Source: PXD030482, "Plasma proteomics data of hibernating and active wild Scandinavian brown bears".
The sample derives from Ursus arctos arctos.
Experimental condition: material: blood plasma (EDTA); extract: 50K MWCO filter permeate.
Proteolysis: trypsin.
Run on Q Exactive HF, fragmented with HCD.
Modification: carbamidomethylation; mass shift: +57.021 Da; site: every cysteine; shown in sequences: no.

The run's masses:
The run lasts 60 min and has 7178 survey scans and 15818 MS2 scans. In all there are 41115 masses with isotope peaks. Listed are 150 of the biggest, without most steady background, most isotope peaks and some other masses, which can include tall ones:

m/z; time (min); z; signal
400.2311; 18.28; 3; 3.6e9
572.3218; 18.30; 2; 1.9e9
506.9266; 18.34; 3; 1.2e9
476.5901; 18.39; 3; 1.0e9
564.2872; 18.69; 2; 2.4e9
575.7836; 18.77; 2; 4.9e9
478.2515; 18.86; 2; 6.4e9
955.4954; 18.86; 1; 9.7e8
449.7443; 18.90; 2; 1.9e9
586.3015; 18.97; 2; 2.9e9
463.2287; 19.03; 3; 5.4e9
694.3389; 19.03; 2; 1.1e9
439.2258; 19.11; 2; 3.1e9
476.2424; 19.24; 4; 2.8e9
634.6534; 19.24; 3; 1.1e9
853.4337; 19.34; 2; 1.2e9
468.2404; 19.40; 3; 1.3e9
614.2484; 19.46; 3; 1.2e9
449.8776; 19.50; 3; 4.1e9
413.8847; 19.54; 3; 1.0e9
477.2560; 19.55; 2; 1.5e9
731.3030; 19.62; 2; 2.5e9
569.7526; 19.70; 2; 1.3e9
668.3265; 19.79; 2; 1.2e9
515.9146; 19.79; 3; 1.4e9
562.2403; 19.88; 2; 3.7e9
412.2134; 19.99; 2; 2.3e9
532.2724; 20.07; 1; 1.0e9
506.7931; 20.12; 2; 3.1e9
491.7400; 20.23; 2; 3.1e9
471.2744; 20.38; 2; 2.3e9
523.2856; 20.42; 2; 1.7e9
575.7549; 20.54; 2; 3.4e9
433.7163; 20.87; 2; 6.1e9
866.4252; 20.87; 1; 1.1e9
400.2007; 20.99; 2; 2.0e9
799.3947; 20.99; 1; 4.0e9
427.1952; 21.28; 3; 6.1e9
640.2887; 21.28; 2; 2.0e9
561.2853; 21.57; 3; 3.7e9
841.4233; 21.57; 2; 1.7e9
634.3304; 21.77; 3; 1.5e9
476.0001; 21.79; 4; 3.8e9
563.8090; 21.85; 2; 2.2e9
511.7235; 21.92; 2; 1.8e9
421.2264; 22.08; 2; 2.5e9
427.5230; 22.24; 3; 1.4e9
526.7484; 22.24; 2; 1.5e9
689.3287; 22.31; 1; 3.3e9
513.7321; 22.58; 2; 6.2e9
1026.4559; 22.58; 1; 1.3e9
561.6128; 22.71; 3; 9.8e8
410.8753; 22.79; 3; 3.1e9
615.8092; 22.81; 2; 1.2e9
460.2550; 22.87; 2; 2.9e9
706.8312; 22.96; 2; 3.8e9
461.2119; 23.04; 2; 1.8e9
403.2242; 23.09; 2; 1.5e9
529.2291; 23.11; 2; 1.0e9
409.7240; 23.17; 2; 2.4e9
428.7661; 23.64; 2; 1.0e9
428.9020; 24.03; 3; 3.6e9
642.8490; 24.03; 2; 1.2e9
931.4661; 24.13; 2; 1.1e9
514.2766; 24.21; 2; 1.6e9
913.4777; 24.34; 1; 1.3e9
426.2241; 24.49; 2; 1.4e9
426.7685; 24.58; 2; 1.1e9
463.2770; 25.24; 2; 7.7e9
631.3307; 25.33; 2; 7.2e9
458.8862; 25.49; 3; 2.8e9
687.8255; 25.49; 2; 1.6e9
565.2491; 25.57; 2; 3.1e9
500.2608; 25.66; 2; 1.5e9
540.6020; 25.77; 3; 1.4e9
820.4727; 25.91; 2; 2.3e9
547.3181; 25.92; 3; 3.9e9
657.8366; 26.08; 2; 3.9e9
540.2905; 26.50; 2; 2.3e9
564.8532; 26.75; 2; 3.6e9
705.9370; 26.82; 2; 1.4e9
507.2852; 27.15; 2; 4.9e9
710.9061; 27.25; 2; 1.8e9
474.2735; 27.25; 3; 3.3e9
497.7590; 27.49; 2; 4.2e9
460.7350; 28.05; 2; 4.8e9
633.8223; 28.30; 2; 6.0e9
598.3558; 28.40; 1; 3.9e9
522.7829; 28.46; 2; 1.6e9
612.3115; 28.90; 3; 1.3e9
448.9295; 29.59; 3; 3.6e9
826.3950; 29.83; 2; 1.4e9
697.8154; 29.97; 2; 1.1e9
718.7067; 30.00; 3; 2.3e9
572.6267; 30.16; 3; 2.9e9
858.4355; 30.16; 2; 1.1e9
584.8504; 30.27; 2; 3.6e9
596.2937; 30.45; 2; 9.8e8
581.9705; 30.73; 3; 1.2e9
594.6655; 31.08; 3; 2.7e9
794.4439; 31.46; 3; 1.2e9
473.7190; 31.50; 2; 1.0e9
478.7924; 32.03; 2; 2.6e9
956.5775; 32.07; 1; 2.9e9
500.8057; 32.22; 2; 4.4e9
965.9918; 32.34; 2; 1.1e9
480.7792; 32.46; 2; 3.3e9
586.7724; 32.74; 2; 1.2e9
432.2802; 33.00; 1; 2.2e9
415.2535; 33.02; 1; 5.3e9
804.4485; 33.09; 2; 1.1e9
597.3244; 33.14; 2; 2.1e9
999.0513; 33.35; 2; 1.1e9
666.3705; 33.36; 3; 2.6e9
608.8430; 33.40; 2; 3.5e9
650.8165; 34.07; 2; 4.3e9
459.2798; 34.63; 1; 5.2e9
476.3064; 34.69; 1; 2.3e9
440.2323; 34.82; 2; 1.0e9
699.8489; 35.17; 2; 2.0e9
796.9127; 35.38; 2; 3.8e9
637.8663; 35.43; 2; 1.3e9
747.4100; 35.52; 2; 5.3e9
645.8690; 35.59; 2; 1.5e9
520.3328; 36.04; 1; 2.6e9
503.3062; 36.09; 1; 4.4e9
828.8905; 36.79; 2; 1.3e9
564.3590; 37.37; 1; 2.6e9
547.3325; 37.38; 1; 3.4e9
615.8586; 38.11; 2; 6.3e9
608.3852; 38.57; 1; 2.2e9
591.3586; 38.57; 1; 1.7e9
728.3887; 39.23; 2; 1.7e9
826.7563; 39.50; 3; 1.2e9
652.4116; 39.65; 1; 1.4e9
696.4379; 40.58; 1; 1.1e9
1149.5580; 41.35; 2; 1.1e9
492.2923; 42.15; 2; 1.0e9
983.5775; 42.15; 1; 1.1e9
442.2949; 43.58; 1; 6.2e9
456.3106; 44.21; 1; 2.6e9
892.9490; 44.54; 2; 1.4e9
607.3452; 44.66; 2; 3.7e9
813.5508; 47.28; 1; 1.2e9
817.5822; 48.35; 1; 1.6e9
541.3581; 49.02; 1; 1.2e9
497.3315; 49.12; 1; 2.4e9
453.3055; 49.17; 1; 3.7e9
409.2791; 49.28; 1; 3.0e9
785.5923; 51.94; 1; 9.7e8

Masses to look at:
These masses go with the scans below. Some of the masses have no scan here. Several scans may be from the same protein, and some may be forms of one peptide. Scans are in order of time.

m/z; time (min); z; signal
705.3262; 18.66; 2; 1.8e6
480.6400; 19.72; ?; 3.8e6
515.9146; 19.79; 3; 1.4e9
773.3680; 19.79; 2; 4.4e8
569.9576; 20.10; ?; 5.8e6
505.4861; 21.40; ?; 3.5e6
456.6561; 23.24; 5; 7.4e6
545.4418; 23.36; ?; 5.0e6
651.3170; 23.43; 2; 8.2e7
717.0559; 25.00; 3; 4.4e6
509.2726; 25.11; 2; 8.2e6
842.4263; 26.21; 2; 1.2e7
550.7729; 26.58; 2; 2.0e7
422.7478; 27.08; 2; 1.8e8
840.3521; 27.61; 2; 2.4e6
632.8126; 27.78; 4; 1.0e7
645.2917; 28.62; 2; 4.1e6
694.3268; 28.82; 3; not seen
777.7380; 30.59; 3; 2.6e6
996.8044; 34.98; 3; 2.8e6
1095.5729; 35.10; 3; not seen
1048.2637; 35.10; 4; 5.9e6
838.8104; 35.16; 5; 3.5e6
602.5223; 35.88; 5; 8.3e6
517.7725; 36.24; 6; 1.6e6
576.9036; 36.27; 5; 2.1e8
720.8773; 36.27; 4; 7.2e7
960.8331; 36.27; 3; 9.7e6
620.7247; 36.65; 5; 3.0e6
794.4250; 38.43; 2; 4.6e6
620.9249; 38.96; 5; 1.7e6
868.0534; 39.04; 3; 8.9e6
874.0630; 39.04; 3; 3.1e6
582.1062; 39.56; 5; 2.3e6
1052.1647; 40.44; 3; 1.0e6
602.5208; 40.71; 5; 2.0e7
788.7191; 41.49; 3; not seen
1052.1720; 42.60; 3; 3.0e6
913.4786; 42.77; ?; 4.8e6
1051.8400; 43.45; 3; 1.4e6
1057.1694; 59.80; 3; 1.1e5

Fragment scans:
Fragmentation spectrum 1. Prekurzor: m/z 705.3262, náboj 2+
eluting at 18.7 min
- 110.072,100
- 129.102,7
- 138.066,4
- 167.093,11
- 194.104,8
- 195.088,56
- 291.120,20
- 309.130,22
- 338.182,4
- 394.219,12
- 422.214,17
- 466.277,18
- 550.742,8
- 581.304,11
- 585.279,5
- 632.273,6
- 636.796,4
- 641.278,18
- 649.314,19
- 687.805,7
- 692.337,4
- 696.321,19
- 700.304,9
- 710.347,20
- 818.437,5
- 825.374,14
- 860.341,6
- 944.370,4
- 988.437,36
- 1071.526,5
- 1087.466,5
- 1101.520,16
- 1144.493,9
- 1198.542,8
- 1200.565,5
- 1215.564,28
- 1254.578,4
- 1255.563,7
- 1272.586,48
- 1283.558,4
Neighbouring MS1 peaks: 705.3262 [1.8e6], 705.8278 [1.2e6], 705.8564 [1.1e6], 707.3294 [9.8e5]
Best match: HGNIYDEDRYK
Assignment confidence: very high
Source protein: Sushi domain-containing protein (A0A452QF79, Ursus americanus)
Explained peaks:
- 466.277: y3
- 581.304: y4
- 710.347: y5
- 825.374: y6
- 988.437: y7
- 1101.520: y8
- 1215.564: y9
- 1272.586: y10
- 636.796: y10++
- 195.088: b2
- 309.130: b3
- 422.214: b4
- 585.279: b5
- 700.304: b6
- 944.370: b8
- 550.742: b9++
- 632.273: b10++
- 129.102: y1-H2O
- 692.337: y5-H2O
- 1198.542: y9-NH3
- 1254.578: y10-H2O
- 1255.563: y10-NH3
- 291.120: b3-H2O
- 167.093: a2
- 394.219: a4
- 696.321: parent-H2O++
- 110.072: immonium H

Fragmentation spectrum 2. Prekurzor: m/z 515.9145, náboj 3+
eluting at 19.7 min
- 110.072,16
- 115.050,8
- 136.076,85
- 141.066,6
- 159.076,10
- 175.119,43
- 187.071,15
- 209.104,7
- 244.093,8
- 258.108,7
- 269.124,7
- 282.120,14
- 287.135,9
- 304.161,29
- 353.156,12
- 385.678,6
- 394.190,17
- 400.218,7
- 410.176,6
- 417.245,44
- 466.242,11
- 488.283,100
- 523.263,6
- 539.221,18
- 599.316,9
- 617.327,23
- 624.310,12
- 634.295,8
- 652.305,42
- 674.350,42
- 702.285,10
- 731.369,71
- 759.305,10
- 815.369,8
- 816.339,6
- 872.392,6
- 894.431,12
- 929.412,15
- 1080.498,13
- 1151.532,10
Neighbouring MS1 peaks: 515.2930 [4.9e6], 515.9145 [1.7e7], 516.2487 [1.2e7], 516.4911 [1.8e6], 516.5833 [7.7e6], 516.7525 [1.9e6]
Best match: IGSHAGEYGGEALER
Assignment confidence: very high
Source protein: Hemoglobin subunit alpha (HBA, P68235, Ursus maritimus) (or a close relative)
Explained peaks:
- 175.119: y1
- 304.161: y2
- 417.245: y3
- 488.283: y4
- 617.327: y5
- 674.350: y6
- 731.369: y7
- 894.431: y8
- 1080.498: y10
- 1151.532: y11
- 466.242: b5
- 523.263: b6
- 652.305: b7
- 815.369: b8
- 872.392: b9
- 929.412: b10
- 287.135: y2-NH3
- 400.218: y3-NH3
- 599.316: y5-H2O
- 634.295: b7-H2O
- 624.310: a7
- 115.050: internal GG
- 159.076: internal GE-CO
- 187.071: internal GE
- 209.104: internal HA
- 244.093: internal GGE
- 258.108: internal AGE
- 282.120: internal GSH
- 353.156: internal GSHA
- 110.072: immonium H
- 136.076: immonium Y

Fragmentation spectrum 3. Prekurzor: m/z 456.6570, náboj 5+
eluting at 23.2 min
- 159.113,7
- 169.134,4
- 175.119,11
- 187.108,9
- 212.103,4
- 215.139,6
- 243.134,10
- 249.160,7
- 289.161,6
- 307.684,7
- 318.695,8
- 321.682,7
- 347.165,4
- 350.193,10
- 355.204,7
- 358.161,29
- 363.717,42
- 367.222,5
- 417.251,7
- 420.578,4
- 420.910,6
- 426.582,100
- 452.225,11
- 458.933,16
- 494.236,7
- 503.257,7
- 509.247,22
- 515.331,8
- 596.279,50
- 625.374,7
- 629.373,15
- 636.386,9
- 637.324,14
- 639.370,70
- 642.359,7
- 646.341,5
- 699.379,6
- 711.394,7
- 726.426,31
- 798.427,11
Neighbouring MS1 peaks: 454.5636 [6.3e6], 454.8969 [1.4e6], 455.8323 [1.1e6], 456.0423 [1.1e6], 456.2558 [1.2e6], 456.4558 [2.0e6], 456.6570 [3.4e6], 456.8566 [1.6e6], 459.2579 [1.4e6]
Best match: KREEVPTLRPAPPPISGGGYR as its M+2 isotope
Assignment confidence: high
Source protein: Fibrinogen beta chain (FGB, A0A8M1FDK5, Ursus maritimus)
Explained peaks:
- 175.119: y1
- 452.225: y4
- 509.247: y5
- 596.279: y6
- 642.359: b5
- 321.682: b5++
- 639.370: b11++
- 426.582: b11+++
- 458.933: b12+++
- 215.139: internal TL
- 358.161: internal EEV
- 636.386: internal PTLRPA

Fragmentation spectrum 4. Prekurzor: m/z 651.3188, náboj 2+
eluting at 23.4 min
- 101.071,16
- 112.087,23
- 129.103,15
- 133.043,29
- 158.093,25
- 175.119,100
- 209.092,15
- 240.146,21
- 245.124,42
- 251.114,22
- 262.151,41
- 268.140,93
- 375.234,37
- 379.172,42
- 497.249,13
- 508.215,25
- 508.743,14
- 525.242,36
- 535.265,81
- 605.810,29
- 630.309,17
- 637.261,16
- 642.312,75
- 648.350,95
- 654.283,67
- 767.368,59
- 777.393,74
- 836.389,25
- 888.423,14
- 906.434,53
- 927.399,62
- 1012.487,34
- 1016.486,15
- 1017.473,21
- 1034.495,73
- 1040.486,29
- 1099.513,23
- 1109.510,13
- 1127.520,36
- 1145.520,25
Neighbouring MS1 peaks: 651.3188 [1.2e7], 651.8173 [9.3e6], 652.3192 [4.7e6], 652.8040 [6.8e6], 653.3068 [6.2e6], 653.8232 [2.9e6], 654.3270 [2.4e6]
Best match: [-17.0265]-QRQEELCLSR
Assignment confidence: very high
Source protein: Retinol-binding protein (RBP4, A0A8M1FFM9, Ursus maritimus)
Explained peaks:
- 175.119: y1
- 262.151: y2
- 375.234: y3
- 535.265: y4
- 648.350: y5
- 777.393: y6
- 906.434: y7
- 1034.495: y8
- 268.140: b2
- 525.242: b4
- 654.283: b5
- 767.368: b6
- 927.399: b7
- 1040.486: b8
- 1127.520: b9
- 158.093: y1-NH3
- 245.124: y2-NH3
- 888.423: y7-H2O
- 1016.486: y8-H2O
- 1017.473: y8-NH3
- 508.743: y8-H2O++
- 251.114: b2-NH3
- 379.172: b3-NH3
- 508.215: b4-NH3
- 637.261: b5-NH3
- 1109.510: b9-H2O
- 240.146: a2
- 497.249: a4
- 1012.487: a8
- 642.312: parent-H2O++
- 101.071: immonium Q
- 112.087: immonium R-NH3
- 133.043: immonium C(cam)

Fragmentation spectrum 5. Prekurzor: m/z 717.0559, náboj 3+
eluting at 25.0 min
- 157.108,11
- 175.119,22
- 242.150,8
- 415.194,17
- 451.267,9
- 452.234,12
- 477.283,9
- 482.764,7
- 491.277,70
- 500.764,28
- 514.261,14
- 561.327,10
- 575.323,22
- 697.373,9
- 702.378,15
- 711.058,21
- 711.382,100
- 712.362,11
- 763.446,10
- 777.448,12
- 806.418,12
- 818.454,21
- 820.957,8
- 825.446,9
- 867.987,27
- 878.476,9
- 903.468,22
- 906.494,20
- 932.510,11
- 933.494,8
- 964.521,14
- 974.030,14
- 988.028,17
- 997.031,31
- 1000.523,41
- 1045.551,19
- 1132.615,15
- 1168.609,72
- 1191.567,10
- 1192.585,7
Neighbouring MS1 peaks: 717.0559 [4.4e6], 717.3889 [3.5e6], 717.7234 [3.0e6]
Best match: REEVPTLRPAPPPISGGGYR
Assignment confidence: very high
Source protein: Fibrinogen beta chain (FGB, A0A8M1FDK5, Ursus maritimus)
Explained peaks:
- 175.119: y1
- 806.418: y8
- 903.468: y9
- 1000.523: y10
- 500.764: y10++
- 1168.609: y12
- 818.454: y16++
- 867.987: y17++
- 932.510: y18++
- 997.031: y19++
- 415.194: b3
- 514.261: b4
- 712.362: b6
- 825.446: b7
- 491.277: b8++
- 575.323: b10++
- 777.448: b14++
- 820.957: b15++
- 906.494: b18++
- 988.028: b19++
- 157.108: y1-H2O
- 964.521: b8-NH3
- 482.764: b8-NH3++
- 1132.615: b10-NH3
- 711.058: parent-H2O+++
- 711.382: parent-NH3+++

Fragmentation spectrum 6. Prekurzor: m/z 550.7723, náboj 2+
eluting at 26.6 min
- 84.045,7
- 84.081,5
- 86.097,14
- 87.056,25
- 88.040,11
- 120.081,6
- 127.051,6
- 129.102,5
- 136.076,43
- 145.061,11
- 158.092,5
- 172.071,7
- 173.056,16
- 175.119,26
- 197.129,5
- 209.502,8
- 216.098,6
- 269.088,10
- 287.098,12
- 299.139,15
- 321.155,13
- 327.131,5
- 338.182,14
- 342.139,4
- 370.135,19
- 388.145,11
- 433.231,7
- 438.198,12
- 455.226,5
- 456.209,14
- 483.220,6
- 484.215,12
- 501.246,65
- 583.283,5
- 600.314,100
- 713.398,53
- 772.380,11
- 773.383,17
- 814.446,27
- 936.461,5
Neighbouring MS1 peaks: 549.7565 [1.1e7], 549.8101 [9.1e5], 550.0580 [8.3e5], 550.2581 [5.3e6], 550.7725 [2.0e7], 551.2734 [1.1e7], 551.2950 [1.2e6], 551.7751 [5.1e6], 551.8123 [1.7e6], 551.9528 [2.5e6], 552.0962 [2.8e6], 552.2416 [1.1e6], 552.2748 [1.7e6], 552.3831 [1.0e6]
Best match: DGNTLVYYR
Assignment confidence: very high
Source protein: Complement component C9 (C9, A0A384C7Q7, Ursus maritimus)
Explained peaks:
- 175.119: y1
- 338.182: y2
- 501.246: y3
- 600.314: y4
- 713.398: y5
- 814.446: y6
- 173.056: b2
- 287.098: b3
- 388.145: b4
- 158.092: y1-NH3
- 321.155: y2-NH3
- 484.215: y3-NH3
- 269.088: b3-H2O
- 370.135: b4-H2O
- 483.220: b5-H2O
- 88.040: a1
- 145.061: a2
- 172.071: internal GN
- 216.098: internal NT
- 299.139: internal YY-CO
- 327.131: internal YY
- 86.097: immonium L/I
- 87.056: immonium N
- 136.076: immonium Y

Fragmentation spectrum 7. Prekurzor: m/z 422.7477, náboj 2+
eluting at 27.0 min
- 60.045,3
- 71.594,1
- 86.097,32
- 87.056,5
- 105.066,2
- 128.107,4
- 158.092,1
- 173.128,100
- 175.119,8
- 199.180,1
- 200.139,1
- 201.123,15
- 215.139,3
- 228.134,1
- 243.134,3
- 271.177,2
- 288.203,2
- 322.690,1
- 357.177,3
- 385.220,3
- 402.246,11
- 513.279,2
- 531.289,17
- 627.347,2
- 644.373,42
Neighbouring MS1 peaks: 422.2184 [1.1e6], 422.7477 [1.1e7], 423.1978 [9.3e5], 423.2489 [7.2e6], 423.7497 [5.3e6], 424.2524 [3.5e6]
Best match: SILENLR
Assignment confidence: very high
Source protein: Fibrinogen beta chain (FGB, A0A8M1FDK5, Ursus maritimus)
Explained peaks:
- 175.119: y1
- 288.203: y2
- 402.246: y3
- 531.289: y4
- 644.373: y5
- 322.690: y5++
- 201.123: b2
- 158.092: y1-NH3
- 271.177: y2-NH3
- 385.220: y3-NH3
- 513.279: y4-H2O
- 627.347: y5-NH3
- 60.045: a1
- 173.128: a2
- 200.139: internal NL-CO
- 215.139: internal LE-CO
- 228.134: internal NL
- 243.134: internal LE
- 357.177: internal LEN
- 86.097: immonium L/I
- 87.056: immonium N

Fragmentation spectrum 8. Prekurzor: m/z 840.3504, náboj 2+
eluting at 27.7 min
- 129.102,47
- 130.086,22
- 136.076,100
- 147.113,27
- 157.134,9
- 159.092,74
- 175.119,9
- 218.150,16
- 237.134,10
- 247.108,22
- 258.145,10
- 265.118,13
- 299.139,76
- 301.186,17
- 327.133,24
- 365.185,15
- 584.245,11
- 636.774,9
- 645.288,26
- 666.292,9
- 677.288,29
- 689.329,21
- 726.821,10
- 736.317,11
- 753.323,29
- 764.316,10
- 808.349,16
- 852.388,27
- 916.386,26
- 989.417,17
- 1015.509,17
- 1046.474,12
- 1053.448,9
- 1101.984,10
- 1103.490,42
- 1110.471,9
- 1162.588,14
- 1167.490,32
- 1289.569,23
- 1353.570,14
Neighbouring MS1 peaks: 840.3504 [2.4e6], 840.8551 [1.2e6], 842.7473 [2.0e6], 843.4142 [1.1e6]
Best match: YYWGGHYSWDM[+15.9949]AK
Assignment confidence: very high
Source protein: Fibrinogen beta chain (FGB, A0A8M1FDK5, Ursus maritimus)
Explained peaks:
- 147.113: y1
- 218.150: y2
- 365.185: y3
- 666.292: y5
- 753.323: y6
- 916.386: y7
- 1053.448: y8
- 1110.471: y9
- 1167.490: y10
- 584.245: y10++
- 1353.570: y11
- 677.288: y11++
- 327.133: b2
- 764.316: b6
- 129.102: y1-H2O
- 130.086: y1-NH3
- 301.186: y3-CH4SO
- 689.329: y6-CH4SO
- 852.388: y7-CH4SO
- 1046.474: y9-CH4SO
- 1103.490: y10-CH4SO
- 1289.569: y11-CH4SO
- 645.288: y11-CH4SO++
- 299.139: a2
- 736.317: a6
- 808.349: parent-CH4SO++
- 136.076: immonium Y
- 159.092: immonium W

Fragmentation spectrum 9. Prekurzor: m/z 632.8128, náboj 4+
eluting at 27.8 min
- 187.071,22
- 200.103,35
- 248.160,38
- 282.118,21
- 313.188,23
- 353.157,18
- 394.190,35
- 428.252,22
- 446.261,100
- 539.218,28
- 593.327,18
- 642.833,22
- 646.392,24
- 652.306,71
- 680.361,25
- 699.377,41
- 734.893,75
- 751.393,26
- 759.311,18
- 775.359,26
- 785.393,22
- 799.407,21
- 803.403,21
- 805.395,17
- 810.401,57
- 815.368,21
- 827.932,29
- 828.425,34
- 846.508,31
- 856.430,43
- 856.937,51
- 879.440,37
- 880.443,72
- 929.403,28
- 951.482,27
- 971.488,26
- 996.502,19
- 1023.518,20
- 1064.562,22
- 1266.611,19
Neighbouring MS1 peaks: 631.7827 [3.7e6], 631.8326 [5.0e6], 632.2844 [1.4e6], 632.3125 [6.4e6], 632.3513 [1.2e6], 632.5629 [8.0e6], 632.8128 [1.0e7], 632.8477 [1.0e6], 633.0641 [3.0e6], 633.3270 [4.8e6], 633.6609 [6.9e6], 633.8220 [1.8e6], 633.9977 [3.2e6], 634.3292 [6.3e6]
Best match: IGSHAGEYGGEALERTFASFPTTK as its M+2 isotope
Assignment confidence: very high
Source protein: Hemoglobin subunit alpha (HBA, P68235, Ursus maritimus) (or a close relative)
Explained peaks:
- 248.160: y2
- 446.261: y4
- 593.327: y5
- 680.361: y6
- 751.393: y7
- 642.833: y11++
- 699.377: y12++
- 734.893: y13++
- 799.407: y14++
- 827.932: y15++
- 856.430: y16++
- 652.306: b7
- 815.368: b8
- 929.403: b10
- 428.252: y4-H2O
- 880.443: y8-H2O
- 187.071: internal GE
- 282.118: internal GSH
- 353.157: internal GSHA
- 856.937: y16++ isotope

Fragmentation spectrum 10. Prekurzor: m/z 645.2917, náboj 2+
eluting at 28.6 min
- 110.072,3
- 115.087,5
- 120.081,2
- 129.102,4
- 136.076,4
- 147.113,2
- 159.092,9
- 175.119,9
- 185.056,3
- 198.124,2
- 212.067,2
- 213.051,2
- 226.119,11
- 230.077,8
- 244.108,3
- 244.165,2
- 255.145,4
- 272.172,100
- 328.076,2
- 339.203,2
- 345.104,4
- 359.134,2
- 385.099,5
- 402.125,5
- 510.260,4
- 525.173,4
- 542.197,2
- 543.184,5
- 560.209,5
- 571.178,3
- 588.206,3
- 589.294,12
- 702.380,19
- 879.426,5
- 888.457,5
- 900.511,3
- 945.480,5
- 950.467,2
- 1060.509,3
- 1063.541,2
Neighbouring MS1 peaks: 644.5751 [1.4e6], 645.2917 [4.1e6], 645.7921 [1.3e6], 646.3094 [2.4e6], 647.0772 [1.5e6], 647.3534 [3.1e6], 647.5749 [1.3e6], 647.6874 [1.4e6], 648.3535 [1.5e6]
Best match: DNDGWITTDPR
Assignment confidence: very high
Source protein: Fibrinogen beta chain (FGB, A0A8M1FDK5, Ursus maritimus)
Explained peaks:
- 175.119: y1
- 272.172: y2
- 589.294: y5
- 702.380: y6
- 888.457: y7
- 945.480: y8
- 1060.509: y9
- 230.077: b2
- 345.104: b3
- 402.125: b4
- 588.206: b5
- 255.145: y2-NH3
- 212.067: b2-H2O
- 213.051: b2-NH3
- 328.076: b3-NH3
- 385.099: b4-NH3
- 571.178: b5-NH3
- 560.209: a5
- 244.108: internal GW
- 359.134: internal DGW
- 159.092: immonium W

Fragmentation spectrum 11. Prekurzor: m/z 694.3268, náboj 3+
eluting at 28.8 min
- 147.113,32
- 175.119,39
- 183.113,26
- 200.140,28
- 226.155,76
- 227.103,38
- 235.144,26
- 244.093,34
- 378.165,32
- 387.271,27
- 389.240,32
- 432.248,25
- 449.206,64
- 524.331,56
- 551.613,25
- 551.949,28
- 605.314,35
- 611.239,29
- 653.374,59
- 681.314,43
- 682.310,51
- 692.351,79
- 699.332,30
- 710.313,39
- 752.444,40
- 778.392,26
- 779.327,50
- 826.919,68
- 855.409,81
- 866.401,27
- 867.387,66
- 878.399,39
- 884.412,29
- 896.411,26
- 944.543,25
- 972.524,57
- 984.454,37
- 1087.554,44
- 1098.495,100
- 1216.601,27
Best match: QVIDNENAVNEYSSELEK
Assignment confidence: very high
Source protein: Fibrinogen beta chain (FGB, A0A8M1FDK5, Ursus maritimus)
Explained peaks:
- 147.113: y1
- 389.240: y3
- 605.314: y5
- 692.351: y6
- 855.409: y7
- 984.454: y8
- 1098.495: y9
- 699.332: b6
- 884.412: b8
- 682.310: b6-NH3
- 866.401: b8-H2O
- 867.387: b8-NH3
- 200.140: a2

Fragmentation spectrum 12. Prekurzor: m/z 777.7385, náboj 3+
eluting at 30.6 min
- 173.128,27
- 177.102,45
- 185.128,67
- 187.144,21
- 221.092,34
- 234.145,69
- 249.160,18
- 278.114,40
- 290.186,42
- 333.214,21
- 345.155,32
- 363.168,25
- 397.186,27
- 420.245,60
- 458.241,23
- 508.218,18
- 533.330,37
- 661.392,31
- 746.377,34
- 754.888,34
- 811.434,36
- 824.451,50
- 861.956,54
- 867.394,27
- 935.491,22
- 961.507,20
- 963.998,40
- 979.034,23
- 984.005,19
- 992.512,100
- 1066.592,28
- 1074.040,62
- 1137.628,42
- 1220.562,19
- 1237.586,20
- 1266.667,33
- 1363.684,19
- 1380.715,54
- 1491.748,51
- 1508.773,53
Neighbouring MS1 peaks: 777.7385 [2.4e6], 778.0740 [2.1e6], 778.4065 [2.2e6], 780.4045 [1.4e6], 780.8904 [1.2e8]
Best match: ALYGGFTIQNEANKYQLSVSK
Assignment confidence: very high
Source protein: Fibrinogen beta chain (FGB, A0A8M1FDK5, Ursus maritimus)
Explained peaks:
- 234.145: y2
- 333.214: y3
- 420.245: y4
- 533.330: y5
- 661.392: y6
- 824.451: y7
- 1066.592: y9
- 1137.628: y10
- 1266.667: y11
- 1380.715: y12
- 1508.773: y13
- 754.888: y13++
- 811.434: y14++
- 861.956: y15++
- 935.491: y16++
- 963.998: y17++
- 992.512: y18++
- 1074.040: y19++
- 185.128: b2
- 1363.684: y12-NH3
- 1491.748: y13-NH3
- 746.377: y13-NH3++
- 984.005: y18-NH3++
- 221.092: internal YG
- 278.114: internal YGG
- 363.168: internal GGFT

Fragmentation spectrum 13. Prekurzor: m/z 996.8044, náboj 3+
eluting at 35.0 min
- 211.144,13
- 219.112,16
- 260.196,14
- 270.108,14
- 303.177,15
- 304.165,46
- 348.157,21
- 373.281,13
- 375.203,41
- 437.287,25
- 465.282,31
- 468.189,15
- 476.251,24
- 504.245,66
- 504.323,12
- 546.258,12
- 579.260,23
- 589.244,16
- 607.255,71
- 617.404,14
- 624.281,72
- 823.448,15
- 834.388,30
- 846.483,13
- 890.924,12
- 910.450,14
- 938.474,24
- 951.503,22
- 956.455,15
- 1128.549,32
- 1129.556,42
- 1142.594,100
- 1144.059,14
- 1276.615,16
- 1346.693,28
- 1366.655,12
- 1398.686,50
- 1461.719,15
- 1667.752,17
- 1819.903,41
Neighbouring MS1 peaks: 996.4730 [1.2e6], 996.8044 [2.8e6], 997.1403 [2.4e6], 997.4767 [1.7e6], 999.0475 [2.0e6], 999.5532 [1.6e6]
Best match: not identified

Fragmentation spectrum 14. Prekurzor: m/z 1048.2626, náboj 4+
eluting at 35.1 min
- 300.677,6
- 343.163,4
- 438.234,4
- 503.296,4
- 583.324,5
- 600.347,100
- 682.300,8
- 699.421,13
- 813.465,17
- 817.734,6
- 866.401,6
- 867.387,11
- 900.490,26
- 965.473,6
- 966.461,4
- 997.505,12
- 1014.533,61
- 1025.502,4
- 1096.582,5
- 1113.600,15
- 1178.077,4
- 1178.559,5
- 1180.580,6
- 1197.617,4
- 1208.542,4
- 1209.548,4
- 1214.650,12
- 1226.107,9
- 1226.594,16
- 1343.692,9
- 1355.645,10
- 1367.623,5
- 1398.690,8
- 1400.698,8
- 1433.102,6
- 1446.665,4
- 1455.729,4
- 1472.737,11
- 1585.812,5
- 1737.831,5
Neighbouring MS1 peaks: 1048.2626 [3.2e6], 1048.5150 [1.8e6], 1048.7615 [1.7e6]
Best match: QVIDNENAVNEYSSELEKHQLYIEETVNSNVPTNLR as its M+1 isotope
Assignment confidence: high
Source protein: Fibrinogen beta chain (FGB, A0A8M1FDK5, Ursus maritimus)
Explained peaks:
- 503.296: y4
- 600.347: y5
- 300.677: y5++
- 699.421: y6
- 813.465: y7
- 900.490: y8
- 1014.533: y9
- 1113.600: y10
- 1214.650: y11
- 1343.692: y12
- 1472.737: y13
- 1585.812: y14
- 1400.698: y24++
- 583.324: y5-NH3
- 997.505: y9-NH3
- 1096.582: y10-NH3
- 1197.617: y11-NH3
- 438.234: b4-H2O
- 682.300: b6-NH3
- 866.401: b8-H2O
- 867.387: b8-NH3
- 965.473: b9-H2O
- 966.461: b9-NH3
- 1209.548: b11-NH3
- 343.163: internal IDN

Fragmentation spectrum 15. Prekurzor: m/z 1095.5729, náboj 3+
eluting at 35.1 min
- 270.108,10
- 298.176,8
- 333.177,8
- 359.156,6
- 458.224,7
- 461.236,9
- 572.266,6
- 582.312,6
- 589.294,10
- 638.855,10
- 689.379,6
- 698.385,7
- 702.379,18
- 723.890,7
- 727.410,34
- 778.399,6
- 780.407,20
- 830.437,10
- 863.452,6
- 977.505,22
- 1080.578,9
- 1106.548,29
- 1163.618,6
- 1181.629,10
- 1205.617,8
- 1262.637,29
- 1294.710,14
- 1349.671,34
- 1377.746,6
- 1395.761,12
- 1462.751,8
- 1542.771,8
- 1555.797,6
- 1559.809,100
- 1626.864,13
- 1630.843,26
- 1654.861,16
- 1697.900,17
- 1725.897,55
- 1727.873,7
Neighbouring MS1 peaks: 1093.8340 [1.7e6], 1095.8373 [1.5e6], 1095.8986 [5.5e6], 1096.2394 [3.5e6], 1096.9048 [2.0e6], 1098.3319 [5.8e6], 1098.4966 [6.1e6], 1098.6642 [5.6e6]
Best match: ESAAVLRPGAGATLTCVAPLSGVEFQLQQGEK
Assignment confidence: very high
Source protein: Alpha-1-B glycoprotein (A1BG, A0A452RZP9, Ursus americanus)
Explained peaks:
- 333.177: y3
- 461.236: y4
- 589.294: y5
- 702.379: y6
- 830.437: y7
- 977.505: y8
- 1106.548: y9
- 1205.617: y10
- 1262.637: y11
- 1349.671: y12
- 1462.751: y13
- 1559.809: y14
- 780.407: y14++
- 1630.843: y15
- 359.156: b4
- 458.224: b5
- 727.410: b7
- 1080.578: b12
- 1181.629: b13
- 1294.710: b14
- 1395.761: b15
- 698.385: b15++
- 1555.797: b16
- 778.399: b16++
- 1654.861: b17
- 1725.897: b18
- 863.452: b18++
- 572.266: y5-NH3
- 1542.771: y14-NH3
- 270.108: b3-H2O
- 1163.618: b13-H2O
- 582.312: b13-H2O++
- 638.855: b14-H2O++
- 1377.746: b15-H2O
- 689.379: b15-H2O++
- 1626.864: a17
- 1697.900: a18
- 298.176: internal PLS

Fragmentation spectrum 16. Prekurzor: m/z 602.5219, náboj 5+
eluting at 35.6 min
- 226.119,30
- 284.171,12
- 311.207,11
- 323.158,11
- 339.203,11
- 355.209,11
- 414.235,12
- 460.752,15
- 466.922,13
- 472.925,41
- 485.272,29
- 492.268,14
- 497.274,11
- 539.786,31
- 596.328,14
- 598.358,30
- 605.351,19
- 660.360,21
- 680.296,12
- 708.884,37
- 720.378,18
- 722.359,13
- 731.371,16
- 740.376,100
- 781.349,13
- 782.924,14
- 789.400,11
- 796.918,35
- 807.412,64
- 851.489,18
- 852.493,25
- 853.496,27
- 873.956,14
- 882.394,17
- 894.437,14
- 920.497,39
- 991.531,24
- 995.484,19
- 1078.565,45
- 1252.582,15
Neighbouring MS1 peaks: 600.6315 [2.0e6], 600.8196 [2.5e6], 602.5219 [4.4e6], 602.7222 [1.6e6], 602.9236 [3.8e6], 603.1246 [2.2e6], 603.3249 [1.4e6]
Best match: KVADALTTAAGHLDDLPGALSALSDLHAHK
Assignment confidence: very high
Source protein: Hemoglobin subunit alpha (HBA, P68235, Ursus maritimus) (or a close relative)
Explained peaks:
- 284.171: y2
- 355.209: y3
- 492.268: y4
- 605.351: y5
- 720.378: y6
- 807.412: y7
- 920.497: y8
- 460.752: y8++
- 991.531: y9
- 1078.565: y10
- 539.786: y10++
- 596.328: y11++
- 660.360: y13++
- 708.884: y14++
- 472.925: y14+++
- 414.235: b4
- 485.272: b5
- 598.358: b6
- 740.376: b15++
- 796.918: b16++
- 873.956: b18++
- 789.400: y7-H2O
- 731.371: b15-H2O++
- 226.119: internal PGA
- 339.203: internal LPGA
- 497.274: internal PGALSA

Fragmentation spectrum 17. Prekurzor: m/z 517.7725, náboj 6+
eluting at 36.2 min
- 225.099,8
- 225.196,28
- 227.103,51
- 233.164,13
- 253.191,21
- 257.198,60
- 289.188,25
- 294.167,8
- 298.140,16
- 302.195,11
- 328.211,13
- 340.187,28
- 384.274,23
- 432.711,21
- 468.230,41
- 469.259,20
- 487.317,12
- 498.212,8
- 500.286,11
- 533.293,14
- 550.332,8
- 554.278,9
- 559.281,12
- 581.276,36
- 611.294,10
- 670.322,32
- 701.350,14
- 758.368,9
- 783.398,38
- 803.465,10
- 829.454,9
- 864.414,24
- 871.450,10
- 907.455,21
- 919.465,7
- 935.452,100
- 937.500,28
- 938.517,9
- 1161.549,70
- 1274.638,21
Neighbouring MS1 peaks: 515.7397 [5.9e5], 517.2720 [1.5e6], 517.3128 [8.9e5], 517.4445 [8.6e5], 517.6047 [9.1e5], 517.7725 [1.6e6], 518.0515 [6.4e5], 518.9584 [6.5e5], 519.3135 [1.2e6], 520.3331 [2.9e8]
Best match: FLSHCLLVTLASHHPAEFTPAVHASLDK as its M+3 isotope
Assignment confidence: low
Source protein: Hemoglobin subunit alpha (HBA, P68235, Ursus maritimus) (or a close relative), if the peptide is right
Explained peaks:
- 533.293: y5
- 469.259: y9++
- 758.368: b6
- 871.450: b7
- 233.164: a2

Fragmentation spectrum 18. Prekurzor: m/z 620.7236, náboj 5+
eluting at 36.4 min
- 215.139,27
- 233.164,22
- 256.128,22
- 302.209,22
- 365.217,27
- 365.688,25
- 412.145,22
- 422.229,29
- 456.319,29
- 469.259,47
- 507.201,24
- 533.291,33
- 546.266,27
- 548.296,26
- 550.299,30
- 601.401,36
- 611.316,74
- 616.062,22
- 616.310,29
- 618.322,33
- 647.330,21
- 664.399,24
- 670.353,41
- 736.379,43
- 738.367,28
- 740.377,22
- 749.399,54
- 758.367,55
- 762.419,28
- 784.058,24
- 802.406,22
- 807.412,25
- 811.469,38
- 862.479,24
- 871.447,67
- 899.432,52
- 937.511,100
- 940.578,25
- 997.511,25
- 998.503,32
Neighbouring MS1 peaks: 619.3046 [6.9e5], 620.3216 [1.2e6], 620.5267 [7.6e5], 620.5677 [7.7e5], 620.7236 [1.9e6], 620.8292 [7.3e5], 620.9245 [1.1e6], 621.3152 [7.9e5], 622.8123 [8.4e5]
Best match: FLSHCLLVTLASHHPAEFTPAVHASLDK as its M+1 isotope
Assignment confidence: low
Source protein: Hemoglobin subunit alpha (HBA, P68235, Ursus maritimus) (or a close relative), if the peptide is right
Explained peaks:
- 533.291: y5
- 670.353: y6
- 937.511: y9
- 469.259: y9++
- 758.367: b6
- 871.447: b7
- 233.164: a2

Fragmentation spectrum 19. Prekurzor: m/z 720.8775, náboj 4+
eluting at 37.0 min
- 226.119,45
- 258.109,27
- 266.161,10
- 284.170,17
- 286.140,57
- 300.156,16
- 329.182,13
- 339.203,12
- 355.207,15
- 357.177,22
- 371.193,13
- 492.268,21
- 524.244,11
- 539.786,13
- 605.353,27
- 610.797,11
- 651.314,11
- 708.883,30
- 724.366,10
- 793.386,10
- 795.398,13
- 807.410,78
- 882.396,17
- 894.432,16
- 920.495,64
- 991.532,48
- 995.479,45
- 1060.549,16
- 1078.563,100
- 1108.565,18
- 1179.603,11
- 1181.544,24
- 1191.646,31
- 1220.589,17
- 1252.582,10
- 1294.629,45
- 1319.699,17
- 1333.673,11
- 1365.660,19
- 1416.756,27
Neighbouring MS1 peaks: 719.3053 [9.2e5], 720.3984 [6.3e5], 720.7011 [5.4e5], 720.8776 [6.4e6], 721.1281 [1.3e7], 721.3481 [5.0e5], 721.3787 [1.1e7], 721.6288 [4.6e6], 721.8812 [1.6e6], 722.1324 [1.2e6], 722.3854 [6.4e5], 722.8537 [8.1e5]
Against scan 16, the neutral mass is about 128.09 Da lighter. The peaks in common include scan 16's y4, y5, y7, y8, y9, y10, y10++ and y14++. Shifted by that mass: that scan's b4 to 286.140 (b3 here), b5 to 357.177 (b4 here).
Best match: VADALTTAAGHLDDLPGALSALSDLHAHK
Assignment confidence: high
Source protein: Hemoglobin subunit alpha (HBA, P68235, Ursus maritimus) (or a close relative)
Explained peaks:
- 284.170: y2
- 355.207: y3
- 492.268: y4
- 605.353: y5
- 807.410: y7
- 920.495: y8
- 991.532: y9
- 1078.563: y10
- 539.786: y10++
- 1191.646: y11
- 1319.699: y13
- 1416.756: y14
- 708.883: y14++
- 286.140: b3
- 357.177: b4
- 266.161: y2-H2O
- 1060.549: y10-H2O
- 329.182: a4
- 226.119: internal PGA
- 258.109: internal ADA
- 300.156: internal DAL
- 339.203: internal LPGA
- 371.193: internal ADAL

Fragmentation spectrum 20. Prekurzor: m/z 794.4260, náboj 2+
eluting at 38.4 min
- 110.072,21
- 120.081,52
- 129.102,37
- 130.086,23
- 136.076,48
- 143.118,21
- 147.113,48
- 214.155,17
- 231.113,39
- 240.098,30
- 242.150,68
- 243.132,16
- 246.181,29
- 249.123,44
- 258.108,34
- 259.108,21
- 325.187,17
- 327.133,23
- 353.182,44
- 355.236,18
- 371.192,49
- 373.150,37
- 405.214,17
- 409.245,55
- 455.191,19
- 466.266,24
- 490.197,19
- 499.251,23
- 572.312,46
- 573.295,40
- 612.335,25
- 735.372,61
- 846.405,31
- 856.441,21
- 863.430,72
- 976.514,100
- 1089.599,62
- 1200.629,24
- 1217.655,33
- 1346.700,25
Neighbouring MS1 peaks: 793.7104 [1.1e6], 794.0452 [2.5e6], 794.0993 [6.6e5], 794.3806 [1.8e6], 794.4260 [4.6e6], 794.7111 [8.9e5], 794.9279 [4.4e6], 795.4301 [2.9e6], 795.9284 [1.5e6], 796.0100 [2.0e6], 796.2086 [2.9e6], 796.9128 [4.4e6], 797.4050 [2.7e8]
Best match: AGIEQLIQYYYVK
Assignment confidence: very high
Source protein: Apolipoprotein F (APOF, A0A452SQD5, Ursus americanus)
Explained peaks:
- 147.113: y1
- 246.181: y2
- 409.245: y3
- 572.312: y4
- 735.372: y5
- 863.430: y6
- 976.514: y7
- 1089.599: y8
- 1217.655: y9
- 1346.700: y10
- 242.150: b3
- 371.192: b4
- 499.251: b5
- 612.335: b6
- 129.102: y1-H2O
- 130.086: y1-NH3
- 846.405: y6-NH3
- 1200.629: y9-NH3
- 353.182: b4-H2O
- 214.155: a3
- 240.098: internal EQ-H2O
- 243.132: internal IE
- 258.108: internal EQ
- 327.133: internal YY
- 355.236: internal QLI
- 405.214: internal IQY
- 455.191: internal QYY
- 490.197: internal YYY
- 136.076: immonium Y

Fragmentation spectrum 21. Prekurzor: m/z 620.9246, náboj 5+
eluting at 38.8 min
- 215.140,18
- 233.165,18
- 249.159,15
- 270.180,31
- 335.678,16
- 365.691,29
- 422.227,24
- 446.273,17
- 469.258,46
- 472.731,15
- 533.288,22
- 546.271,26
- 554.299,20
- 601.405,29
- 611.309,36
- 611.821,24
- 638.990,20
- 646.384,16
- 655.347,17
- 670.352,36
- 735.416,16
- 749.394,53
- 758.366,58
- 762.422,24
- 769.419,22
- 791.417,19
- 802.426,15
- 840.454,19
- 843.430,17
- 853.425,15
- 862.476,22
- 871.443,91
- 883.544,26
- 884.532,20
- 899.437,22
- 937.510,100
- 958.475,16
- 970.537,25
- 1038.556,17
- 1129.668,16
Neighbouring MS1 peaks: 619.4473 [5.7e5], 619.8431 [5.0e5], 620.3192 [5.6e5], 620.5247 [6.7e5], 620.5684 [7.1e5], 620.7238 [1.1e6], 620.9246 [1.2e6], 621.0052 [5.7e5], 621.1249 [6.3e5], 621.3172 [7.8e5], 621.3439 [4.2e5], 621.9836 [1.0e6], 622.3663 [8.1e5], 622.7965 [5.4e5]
Best match: FLSHCLLVTLASHHPAEFTPAVHASLDK as its M+2 isotope
Assignment confidence: high
Source protein: Hemoglobin subunit alpha (HBA, P68235, Ursus maritimus) (or a close relative)
Explained peaks:
- 533.288: y5
- 670.352: y6
- 335.678: y6++
- 769.419: y7
- 840.454: y8
- 937.510: y9
- 469.258: y9++
- 1038.556: y10
- 638.990: y18+++
- 758.366: b6
- 871.443: b7
- 233.165: a2
- 215.140: internal TL

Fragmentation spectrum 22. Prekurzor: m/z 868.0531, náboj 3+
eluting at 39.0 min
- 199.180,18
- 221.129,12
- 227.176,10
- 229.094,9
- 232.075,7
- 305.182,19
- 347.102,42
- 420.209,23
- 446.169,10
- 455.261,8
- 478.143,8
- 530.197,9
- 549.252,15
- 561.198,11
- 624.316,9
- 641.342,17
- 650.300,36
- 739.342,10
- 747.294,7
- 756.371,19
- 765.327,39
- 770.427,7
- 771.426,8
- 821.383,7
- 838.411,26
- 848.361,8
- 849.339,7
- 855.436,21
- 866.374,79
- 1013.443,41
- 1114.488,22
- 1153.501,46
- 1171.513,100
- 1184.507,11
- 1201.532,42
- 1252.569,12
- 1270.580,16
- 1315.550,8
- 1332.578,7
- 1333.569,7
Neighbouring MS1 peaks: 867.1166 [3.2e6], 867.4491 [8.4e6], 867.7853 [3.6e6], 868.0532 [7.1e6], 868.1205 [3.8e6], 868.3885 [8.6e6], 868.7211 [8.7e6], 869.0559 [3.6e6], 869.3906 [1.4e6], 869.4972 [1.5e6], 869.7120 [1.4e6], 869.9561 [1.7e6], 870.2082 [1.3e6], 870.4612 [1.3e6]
Best match: LLNNWDVCADMVGTFTDTEDSAK
Assignment confidence: very high
Source protein: Retinol-binding protein (RBP4, A0A8M1FFM9, Ursus maritimus)
Explained peaks:
- 305.182: y3
- 420.209: y4
- 549.252: y5
- 650.300: y6
- 765.327: y7
- 866.374: y8
- 1013.443: y9
- 1114.488: y10
- 1171.513: y11
- 1270.580: y12
- 227.176: b2
- 455.261: b4
- 641.342: b5
- 756.371: b6
- 855.436: b7
- 1201.532: b10
- 1332.578: b11
- 848.361: y8-H2O
- 1153.501: y11-H2O
- 1252.569: y12-H2O
- 624.316: b5-NH3
- 739.342: b6-NH3
- 838.411: b7-NH3
- 1184.507: b10-NH3
- 1315.550: b11-NH3
- 199.180: a2
- 229.094: internal NN
- 232.075: internal CA
- 347.102: internal CAD
- 446.169: internal DVCA
- 478.143: internal CADM
- 530.197: internal NNWD

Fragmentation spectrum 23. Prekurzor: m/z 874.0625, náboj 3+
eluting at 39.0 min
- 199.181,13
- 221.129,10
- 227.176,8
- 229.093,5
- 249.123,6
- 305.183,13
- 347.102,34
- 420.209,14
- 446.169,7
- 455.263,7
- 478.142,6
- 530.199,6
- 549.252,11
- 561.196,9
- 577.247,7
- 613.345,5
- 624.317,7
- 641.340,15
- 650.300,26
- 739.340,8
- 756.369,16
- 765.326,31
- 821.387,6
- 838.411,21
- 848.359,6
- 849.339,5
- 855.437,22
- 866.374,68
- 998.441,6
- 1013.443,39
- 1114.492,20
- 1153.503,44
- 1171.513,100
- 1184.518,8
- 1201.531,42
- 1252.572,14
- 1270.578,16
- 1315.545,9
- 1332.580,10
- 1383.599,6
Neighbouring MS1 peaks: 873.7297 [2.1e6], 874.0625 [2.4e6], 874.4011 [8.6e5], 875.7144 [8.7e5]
Best match: LLNNWDVCADM[+15.9949]VGTFTDTEDSAK as its M+2 isotope
Assignment confidence: high
Source protein: Retinol-binding protein (RBP4, A0A8M1FFM9, Ursus maritimus)
Explained peaks:
- 305.183: y3
- 420.209: y4
- 549.252: y5
- 650.300: y6
- 765.326: y7
- 866.374: y8
- 1013.443: y9
- 1114.492: y10
- 1171.513: y11
- 1270.578: y12
- 227.176: b2
- 455.263: b4
- 641.340: b5
- 756.369: b6
- 855.437: b7
- 1201.531: b10
- 848.359: y8-H2O
- 1153.503: y11-H2O
- 1252.572: y12-H2O
- 624.317: b5-NH3
- 739.340: b6-NH3
- 838.411: b7-NH3
- 998.441: b8-NH3
- 199.181: a2
- 613.345: a5
- 221.129: internal TF-CO
- 229.093: internal NN
- 249.123: internal TF
- 347.102: internal CAD
- 446.169: internal DVCA
- 530.199: internal NNWD

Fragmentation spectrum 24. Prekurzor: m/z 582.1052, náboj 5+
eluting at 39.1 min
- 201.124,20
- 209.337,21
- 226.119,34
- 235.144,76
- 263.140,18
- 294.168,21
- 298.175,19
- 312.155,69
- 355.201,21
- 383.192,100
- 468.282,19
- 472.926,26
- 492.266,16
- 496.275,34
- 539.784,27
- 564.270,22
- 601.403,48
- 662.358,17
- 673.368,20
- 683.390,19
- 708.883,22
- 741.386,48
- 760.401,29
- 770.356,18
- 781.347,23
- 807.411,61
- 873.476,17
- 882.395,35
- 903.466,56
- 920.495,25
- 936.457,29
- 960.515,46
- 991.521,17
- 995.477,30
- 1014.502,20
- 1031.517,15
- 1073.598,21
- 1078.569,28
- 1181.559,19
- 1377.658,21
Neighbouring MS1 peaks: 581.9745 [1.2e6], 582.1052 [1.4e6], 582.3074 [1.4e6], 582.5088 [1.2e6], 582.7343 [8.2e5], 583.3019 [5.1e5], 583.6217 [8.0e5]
Best match: [+26.0157]-VADALTTAAGHLDDLPGALSALSDLHAHK
Assignment confidence: low
Source protein: Hemoglobin subunit alpha (HBA, P68235, Ursus maritimus) (or a close relative), if the peptide is right
Explained peaks:
- 492.266: y4
- 807.411: y7
- 920.495: y8
- 991.521: y9
- 1078.569: y10
- 539.784: y10++
- 708.883: y14++
- 472.926: y14+++
- 312.155: b3
- 383.192: b4
- 496.275: b5
- 1377.658: b14
- 903.466: y8-NH3
- 468.282: a5
- 201.124: internal LS
- 226.119: internal PGA

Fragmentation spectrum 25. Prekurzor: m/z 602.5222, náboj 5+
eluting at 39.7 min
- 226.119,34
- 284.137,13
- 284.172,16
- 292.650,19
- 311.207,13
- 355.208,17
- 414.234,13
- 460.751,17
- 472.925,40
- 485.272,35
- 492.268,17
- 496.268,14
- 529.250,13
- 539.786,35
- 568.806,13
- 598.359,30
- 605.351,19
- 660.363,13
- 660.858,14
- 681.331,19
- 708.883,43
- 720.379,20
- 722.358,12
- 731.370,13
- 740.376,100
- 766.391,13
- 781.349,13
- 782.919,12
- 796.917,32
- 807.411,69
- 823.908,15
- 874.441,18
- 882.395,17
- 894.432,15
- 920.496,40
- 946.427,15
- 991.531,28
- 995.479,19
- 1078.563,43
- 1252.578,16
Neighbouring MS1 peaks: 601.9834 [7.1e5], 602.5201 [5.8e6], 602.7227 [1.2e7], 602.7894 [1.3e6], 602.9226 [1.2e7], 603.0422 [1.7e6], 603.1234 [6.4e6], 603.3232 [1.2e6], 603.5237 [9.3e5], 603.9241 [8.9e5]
Same precursor as scan 16, but 4 min later. Recurring here: scan 16's y8, y8++, y9, y10, y10++, y13++, y14++ and y14+++.
Best match: KVADALTTAAGHLDDLPGALSALSDLHAHK
Assignment confidence: very high
Source protein: Hemoglobin subunit alpha (HBA, P68235, Ursus maritimus) (or a close relative)
Explained peaks:
- 284.172: y2
- 355.208: y3
- 492.268: y4
- 605.351: y5
- 720.379: y6
- 807.411: y7
- 920.496: y8
- 460.751: y8++
- 991.531: y9
- 496.268: y9++
- 1078.563: y10
- 539.786: y10++
- 660.363: y13++
- 708.883: y14++
- 472.925: y14+++
- 414.234: b4
- 485.272: b5
- 598.359: b6
- 568.806: b12++
- 740.376: b15++
- 796.917: b16++
- 731.370: b15-H2O++
- 226.119: internal PGA

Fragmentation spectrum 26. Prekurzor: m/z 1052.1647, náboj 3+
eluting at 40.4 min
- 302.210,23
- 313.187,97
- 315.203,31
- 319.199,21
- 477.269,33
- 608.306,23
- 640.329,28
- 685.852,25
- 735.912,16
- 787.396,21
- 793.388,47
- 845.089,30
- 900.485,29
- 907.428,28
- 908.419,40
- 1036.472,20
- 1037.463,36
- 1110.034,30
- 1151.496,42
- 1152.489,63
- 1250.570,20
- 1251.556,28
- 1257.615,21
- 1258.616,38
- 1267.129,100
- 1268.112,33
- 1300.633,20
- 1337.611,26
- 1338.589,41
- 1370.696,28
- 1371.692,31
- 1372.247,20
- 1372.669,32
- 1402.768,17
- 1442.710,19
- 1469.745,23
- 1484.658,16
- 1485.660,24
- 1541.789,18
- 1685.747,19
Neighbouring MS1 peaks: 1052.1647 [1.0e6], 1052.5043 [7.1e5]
Best match: KDPEGLFLQDNIVAEFSVDEN[+0.9840]GQMSATAK
Assignment confidence: very high
Source protein: Retinol-binding protein (RBP4, A0A8M1FFM9, Ursus maritimus)
Explained peaks:
- 319.199: y3
- 477.269: y5
- 608.306: y6
- 793.388: y8
- 908.419: y9
- 1037.463: y10
- 1152.489: y11
- 1251.556: y12
- 1338.589: y13
- 1485.660: y14
- 1685.747: y16
- 640.329: b6
- 787.396: b7
- 900.485: b8
- 1257.615: b11
- 1370.696: b12
- 685.852: b12++
- 313.187: a3
- 1371.692: b12 isotope

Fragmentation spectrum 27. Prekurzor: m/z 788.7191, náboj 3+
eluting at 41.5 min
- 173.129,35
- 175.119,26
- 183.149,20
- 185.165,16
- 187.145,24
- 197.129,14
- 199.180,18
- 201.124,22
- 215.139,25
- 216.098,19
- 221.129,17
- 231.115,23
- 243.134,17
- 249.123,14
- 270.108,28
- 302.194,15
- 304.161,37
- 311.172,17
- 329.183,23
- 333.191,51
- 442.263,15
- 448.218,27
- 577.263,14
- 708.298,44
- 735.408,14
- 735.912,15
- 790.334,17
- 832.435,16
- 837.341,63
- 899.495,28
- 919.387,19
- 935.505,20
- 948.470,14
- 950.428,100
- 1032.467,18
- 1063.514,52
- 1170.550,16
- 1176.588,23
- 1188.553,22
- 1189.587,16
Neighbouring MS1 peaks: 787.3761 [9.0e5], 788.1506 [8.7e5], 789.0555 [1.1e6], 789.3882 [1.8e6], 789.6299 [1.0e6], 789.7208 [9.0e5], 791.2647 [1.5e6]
Best match: ISQLTNM[+15.9949]GPTELLIEMEDWK
Assignment confidence: very high
Source protein: Fibrinogen beta chain (FGB, A0A8M1FDK5, Ursus maritimus)
Explained peaks:
- 333.191: y2
- 448.218: y3
- 577.263: y4
- 708.298: y5
- 837.341: y6
- 950.428: y7
- 1063.514: y8
- 1176.588: y9
- 201.124: b2
- 329.183: b3
- 442.263: b4
- 1188.553: b11
- 216.098: y3-NH3++
- 311.172: b3-H2O
- 1170.550: b11-H2O
- 173.129: a2
- 187.145: internal LT-CO
- 197.129: internal LT-H2O
- 215.139: internal LT
- 243.134: internal EL

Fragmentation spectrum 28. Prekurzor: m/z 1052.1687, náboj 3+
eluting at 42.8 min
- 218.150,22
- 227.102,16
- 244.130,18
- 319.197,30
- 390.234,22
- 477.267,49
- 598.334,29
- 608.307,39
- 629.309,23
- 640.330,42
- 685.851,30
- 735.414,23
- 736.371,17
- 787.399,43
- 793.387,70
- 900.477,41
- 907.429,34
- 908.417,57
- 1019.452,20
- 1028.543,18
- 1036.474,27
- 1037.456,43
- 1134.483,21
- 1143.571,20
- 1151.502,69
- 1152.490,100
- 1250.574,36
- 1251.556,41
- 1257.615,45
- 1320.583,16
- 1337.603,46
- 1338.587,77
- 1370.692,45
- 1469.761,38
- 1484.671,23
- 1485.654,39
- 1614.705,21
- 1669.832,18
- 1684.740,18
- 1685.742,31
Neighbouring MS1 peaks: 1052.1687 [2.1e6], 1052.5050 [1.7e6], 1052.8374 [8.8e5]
Same precursor as scan 26, but 2 min later. Shared peaks include scan 26's y8, y9, y10, y11, y12, y13, y14 and y16.
Best match: KDPEGLFLQDNIVAEFSVDEN[+0.9840]GQMSATAK
Assignment confidence: high
Source protein: Retinol-binding protein (RBP4, A0A8M1FFM9, Ursus maritimus)
Explained peaks:
- 218.150: y2
- 319.197: y3
- 390.234: y4
- 477.267: y5
- 608.307: y6
- 736.371: y7
- 793.387: y8
- 908.417: y9
- 1037.456: y10
- 1152.490: y11
- 1251.556: y12
- 1338.587: y13
- 1485.654: y14
- 1614.705: y15
- 1685.742: y16
- 244.130: b2
- 640.330: b6
- 787.399: b7
- 900.477: b8
- 1028.543: b9
- 1143.571: b10
- 1257.615: b11
- 629.309: b11++
- 1370.692: b12
- 685.851: b12++
- 1469.761: b13
- 1669.832: b15
- 1019.452: y10-H2O
- 1134.483: y11-H2O
- 1320.583: y13-H2O
- 227.102: b2-NH3

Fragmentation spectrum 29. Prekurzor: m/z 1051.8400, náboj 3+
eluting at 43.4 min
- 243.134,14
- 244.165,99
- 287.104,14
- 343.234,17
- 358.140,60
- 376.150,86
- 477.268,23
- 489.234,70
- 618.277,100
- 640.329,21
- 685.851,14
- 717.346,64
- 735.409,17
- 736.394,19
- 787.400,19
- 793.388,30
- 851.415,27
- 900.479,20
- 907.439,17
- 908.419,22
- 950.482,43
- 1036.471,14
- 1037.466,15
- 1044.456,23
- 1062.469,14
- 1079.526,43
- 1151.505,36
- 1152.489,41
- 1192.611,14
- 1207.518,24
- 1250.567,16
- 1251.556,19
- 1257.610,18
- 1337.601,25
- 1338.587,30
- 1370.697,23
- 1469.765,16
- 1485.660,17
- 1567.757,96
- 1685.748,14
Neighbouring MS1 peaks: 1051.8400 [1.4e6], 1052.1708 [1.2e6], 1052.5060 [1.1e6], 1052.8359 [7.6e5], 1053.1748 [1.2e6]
Relative to scan 26, the neutral mass is about 0.97 Da lighter. The peaks in common include scan 26's b6, b7, b8, b11, b12, b12++, y5 and y8. Shifted by that mass: that scan's y9 to 907.439, y10 to 1036.471, y11 to 1151.505, y12 to 1250.567, y13 to 1337.601.
Best match: KDPEGLFLQDNIVAEFSVDENGQMSATAK
Assignment confidence: high
Source protein: Retinol-binding protein (RBP4, A0A8M1FFM9, Ursus maritimus)
Explained peaks:
- 477.268: y5
- 793.388: y8
- 907.439: y9
- 1036.471: y10
- 1151.505: y11
- 1250.567: y12
- 1337.601: y13
- 640.329: b6
- 787.400: b7
- 900.479: b8
- 1257.610: b11
- 1370.697: b12
- 685.851: b12++
- 1469.765: b13
- 1037.466: y10 isotope

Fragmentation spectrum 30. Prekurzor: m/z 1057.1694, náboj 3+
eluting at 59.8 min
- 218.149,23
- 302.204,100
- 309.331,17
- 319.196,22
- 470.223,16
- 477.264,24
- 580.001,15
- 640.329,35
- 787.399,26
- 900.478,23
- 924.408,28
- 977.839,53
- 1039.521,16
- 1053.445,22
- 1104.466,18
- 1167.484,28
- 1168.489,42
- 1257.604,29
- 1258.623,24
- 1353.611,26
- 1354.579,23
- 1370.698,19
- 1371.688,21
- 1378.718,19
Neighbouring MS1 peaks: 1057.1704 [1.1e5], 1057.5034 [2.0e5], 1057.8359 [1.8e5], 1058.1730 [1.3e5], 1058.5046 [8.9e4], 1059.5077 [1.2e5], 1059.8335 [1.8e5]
Compared with scan 29, the neutral mass is about 15.99 Da heavier. The peaks in common include scan 29's b6, b7, b8, b11, b12 and y5. Shifted by that mass: scan 29's y11 to 1167.484.
Best match: KDPEGLFLQDNIVAEFSVDENGQM[+15.9949]SATAK
Assignment confidence: high
Source protein: Retinol-binding protein (RBP4, A0A8M1FFM9, Ursus maritimus)
Explained peaks:
- 218.149: y2
- 319.196: y3
- 477.264: y5
- 1167.484: y11
- 470.223: b4
- 640.329: b6
- 787.399: b7
- 900.478: b8
- 1257.604: b11
- 1370.698: b12

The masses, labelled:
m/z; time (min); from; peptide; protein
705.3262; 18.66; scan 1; HGNIYDEDRYK; Sushi domain-containing protein (A0A452QF79)
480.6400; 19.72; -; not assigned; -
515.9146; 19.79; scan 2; IGSHAGEYGGEALER; HBA (or a close relative)
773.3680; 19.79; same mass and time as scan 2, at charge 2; IGSHAGEYGGEALER; HBA (or a close relative)
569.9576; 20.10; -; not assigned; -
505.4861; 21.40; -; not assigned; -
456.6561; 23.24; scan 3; KREEVPTLRPAPPPISGGGYR as its M+2 isotope; FGB
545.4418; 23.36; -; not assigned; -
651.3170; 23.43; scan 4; [-17.0265]-QRQEELCLSR; RBP4
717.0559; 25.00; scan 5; REEVPTLRPAPPPISGGGYR; FGB
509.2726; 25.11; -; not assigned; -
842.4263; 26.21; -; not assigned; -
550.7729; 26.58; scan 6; DGNTLVYYR; Complement component C9 (A0A384C7Q7)
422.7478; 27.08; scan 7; SILENLR; FGB
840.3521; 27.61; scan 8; YYWGGHYSWDM[+15.9949]AK; FGB
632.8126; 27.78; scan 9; IGSHAGEYGGEALERTFASFPTTK as its M+2 isotope; HBA (or a close relative)
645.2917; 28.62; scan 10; DNDGWITTDPR; FGB
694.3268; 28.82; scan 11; QVIDNENAVNEYSSELEK; FGB
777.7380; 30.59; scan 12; ALYGGFTIQNEANKYQLSVSK; FGB
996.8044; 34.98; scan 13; not assigned; -
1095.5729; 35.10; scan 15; ESAAVLRPGAGATLTCVAPLSGVEFQLQQGEK; A1BG
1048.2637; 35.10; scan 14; QVIDNENAVNEYSSELEKHQLYIEETVNSNVPTNLR as its M+1 isotope; FGB
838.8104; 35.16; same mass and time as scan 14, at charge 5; QVIDNENAVNEYSSELEKHQLYIEETVNSNVPTNLR as its M+1 isotope; FGB
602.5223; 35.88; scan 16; KVADALTTAAGHLDDLPGALSALSDLHAHK; HBA (or a close relative)
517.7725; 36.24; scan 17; FLSHCLLVTLASHHPAEFTPAVHASLDK as its M+3 isotope (uncertain); HBA (or a close relative), if the peptide is right
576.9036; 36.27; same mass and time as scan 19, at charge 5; VADALTTAAGHLDDLPGALSALSDLHAHK; HBA (or a close relative)
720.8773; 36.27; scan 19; VADALTTAAGHLDDLPGALSALSDLHAHK; HBA (or a close relative)
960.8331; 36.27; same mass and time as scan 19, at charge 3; VADALTTAAGHLDDLPGALSALSDLHAHK; HBA (or a close relative)
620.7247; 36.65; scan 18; FLSHCLLVTLASHHPAEFTPAVHASLDK as its M+1 isotope (uncertain); HBA (or a close relative), if the peptide is right
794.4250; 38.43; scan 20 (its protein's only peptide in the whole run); AGIEQLIQYYYVK; APOF (rests on one peptide)
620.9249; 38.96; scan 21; FLSHCLLVTLASHHPAEFTPAVHASLDK as its M+2 isotope; HBA (or a close relative)
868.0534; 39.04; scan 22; LLNNWDVCADMVGTFTDTEDSAK; RBP4
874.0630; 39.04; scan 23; LLNNWDVCADM[+15.9949]VGTFTDTEDSAK as its M+2 isotope; RBP4
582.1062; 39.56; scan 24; [+26.0157]-VADALTTAAGHLDDLPGALSALSDLHAHK (only a guess); HBA (or a close relative), if the peptide is right
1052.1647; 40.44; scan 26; KDPEGLFLQDNIVAEFSVDEN[+0.9840]GQMSATAK; RBP4
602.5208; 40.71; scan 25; KVADALTTAAGHLDDLPGALSALSDLHAHK; HBA (or a close relative)
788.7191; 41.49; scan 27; ISQLTNM[+15.9949]GPTELLIEMEDWK; FGB
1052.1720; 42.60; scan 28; KDPEGLFLQDNIVAEFSVDEN[+0.9840]GQMSATAK; RBP4
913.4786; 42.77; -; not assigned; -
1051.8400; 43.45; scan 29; KDPEGLFLQDNIVAEFSVDENGQMSATAK; RBP4
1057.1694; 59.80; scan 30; KDPEGLFLQDNIVAEFSVDENGQM[+15.9949]SATAK; RBP4

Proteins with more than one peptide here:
- Scans 2, 9, 16, 19, 21 and 25: 5 peptides of Hemoglobin subunit alpha (HBA, P68235, Ursus maritimus). These scans cover residues 18-41, 62-91 and 101-128 of its 142 residues. Scans 17, 18 and 24 may belong here too.
- Scans 3, 5, 7, 8, 10, 11, 12, 14 and 27: 9 peptides of Fibrinogen beta chain (FGB, A0A8M1FDK5, Ursus maritimus). These scans cover residues 133-153, 242-277, 281-287, 410-429, 435-455, 492-502 and 527-539 of its 572 residues.
- Scans 4, 22, 23, 26, 28, 29 and 30: 3 peptides of Retinol-binding protein (RBP4, A0A8M1FFM9, Ursus maritimus). These scans cover residues 48-76, 81-103 and 172-181 of its 201 residues.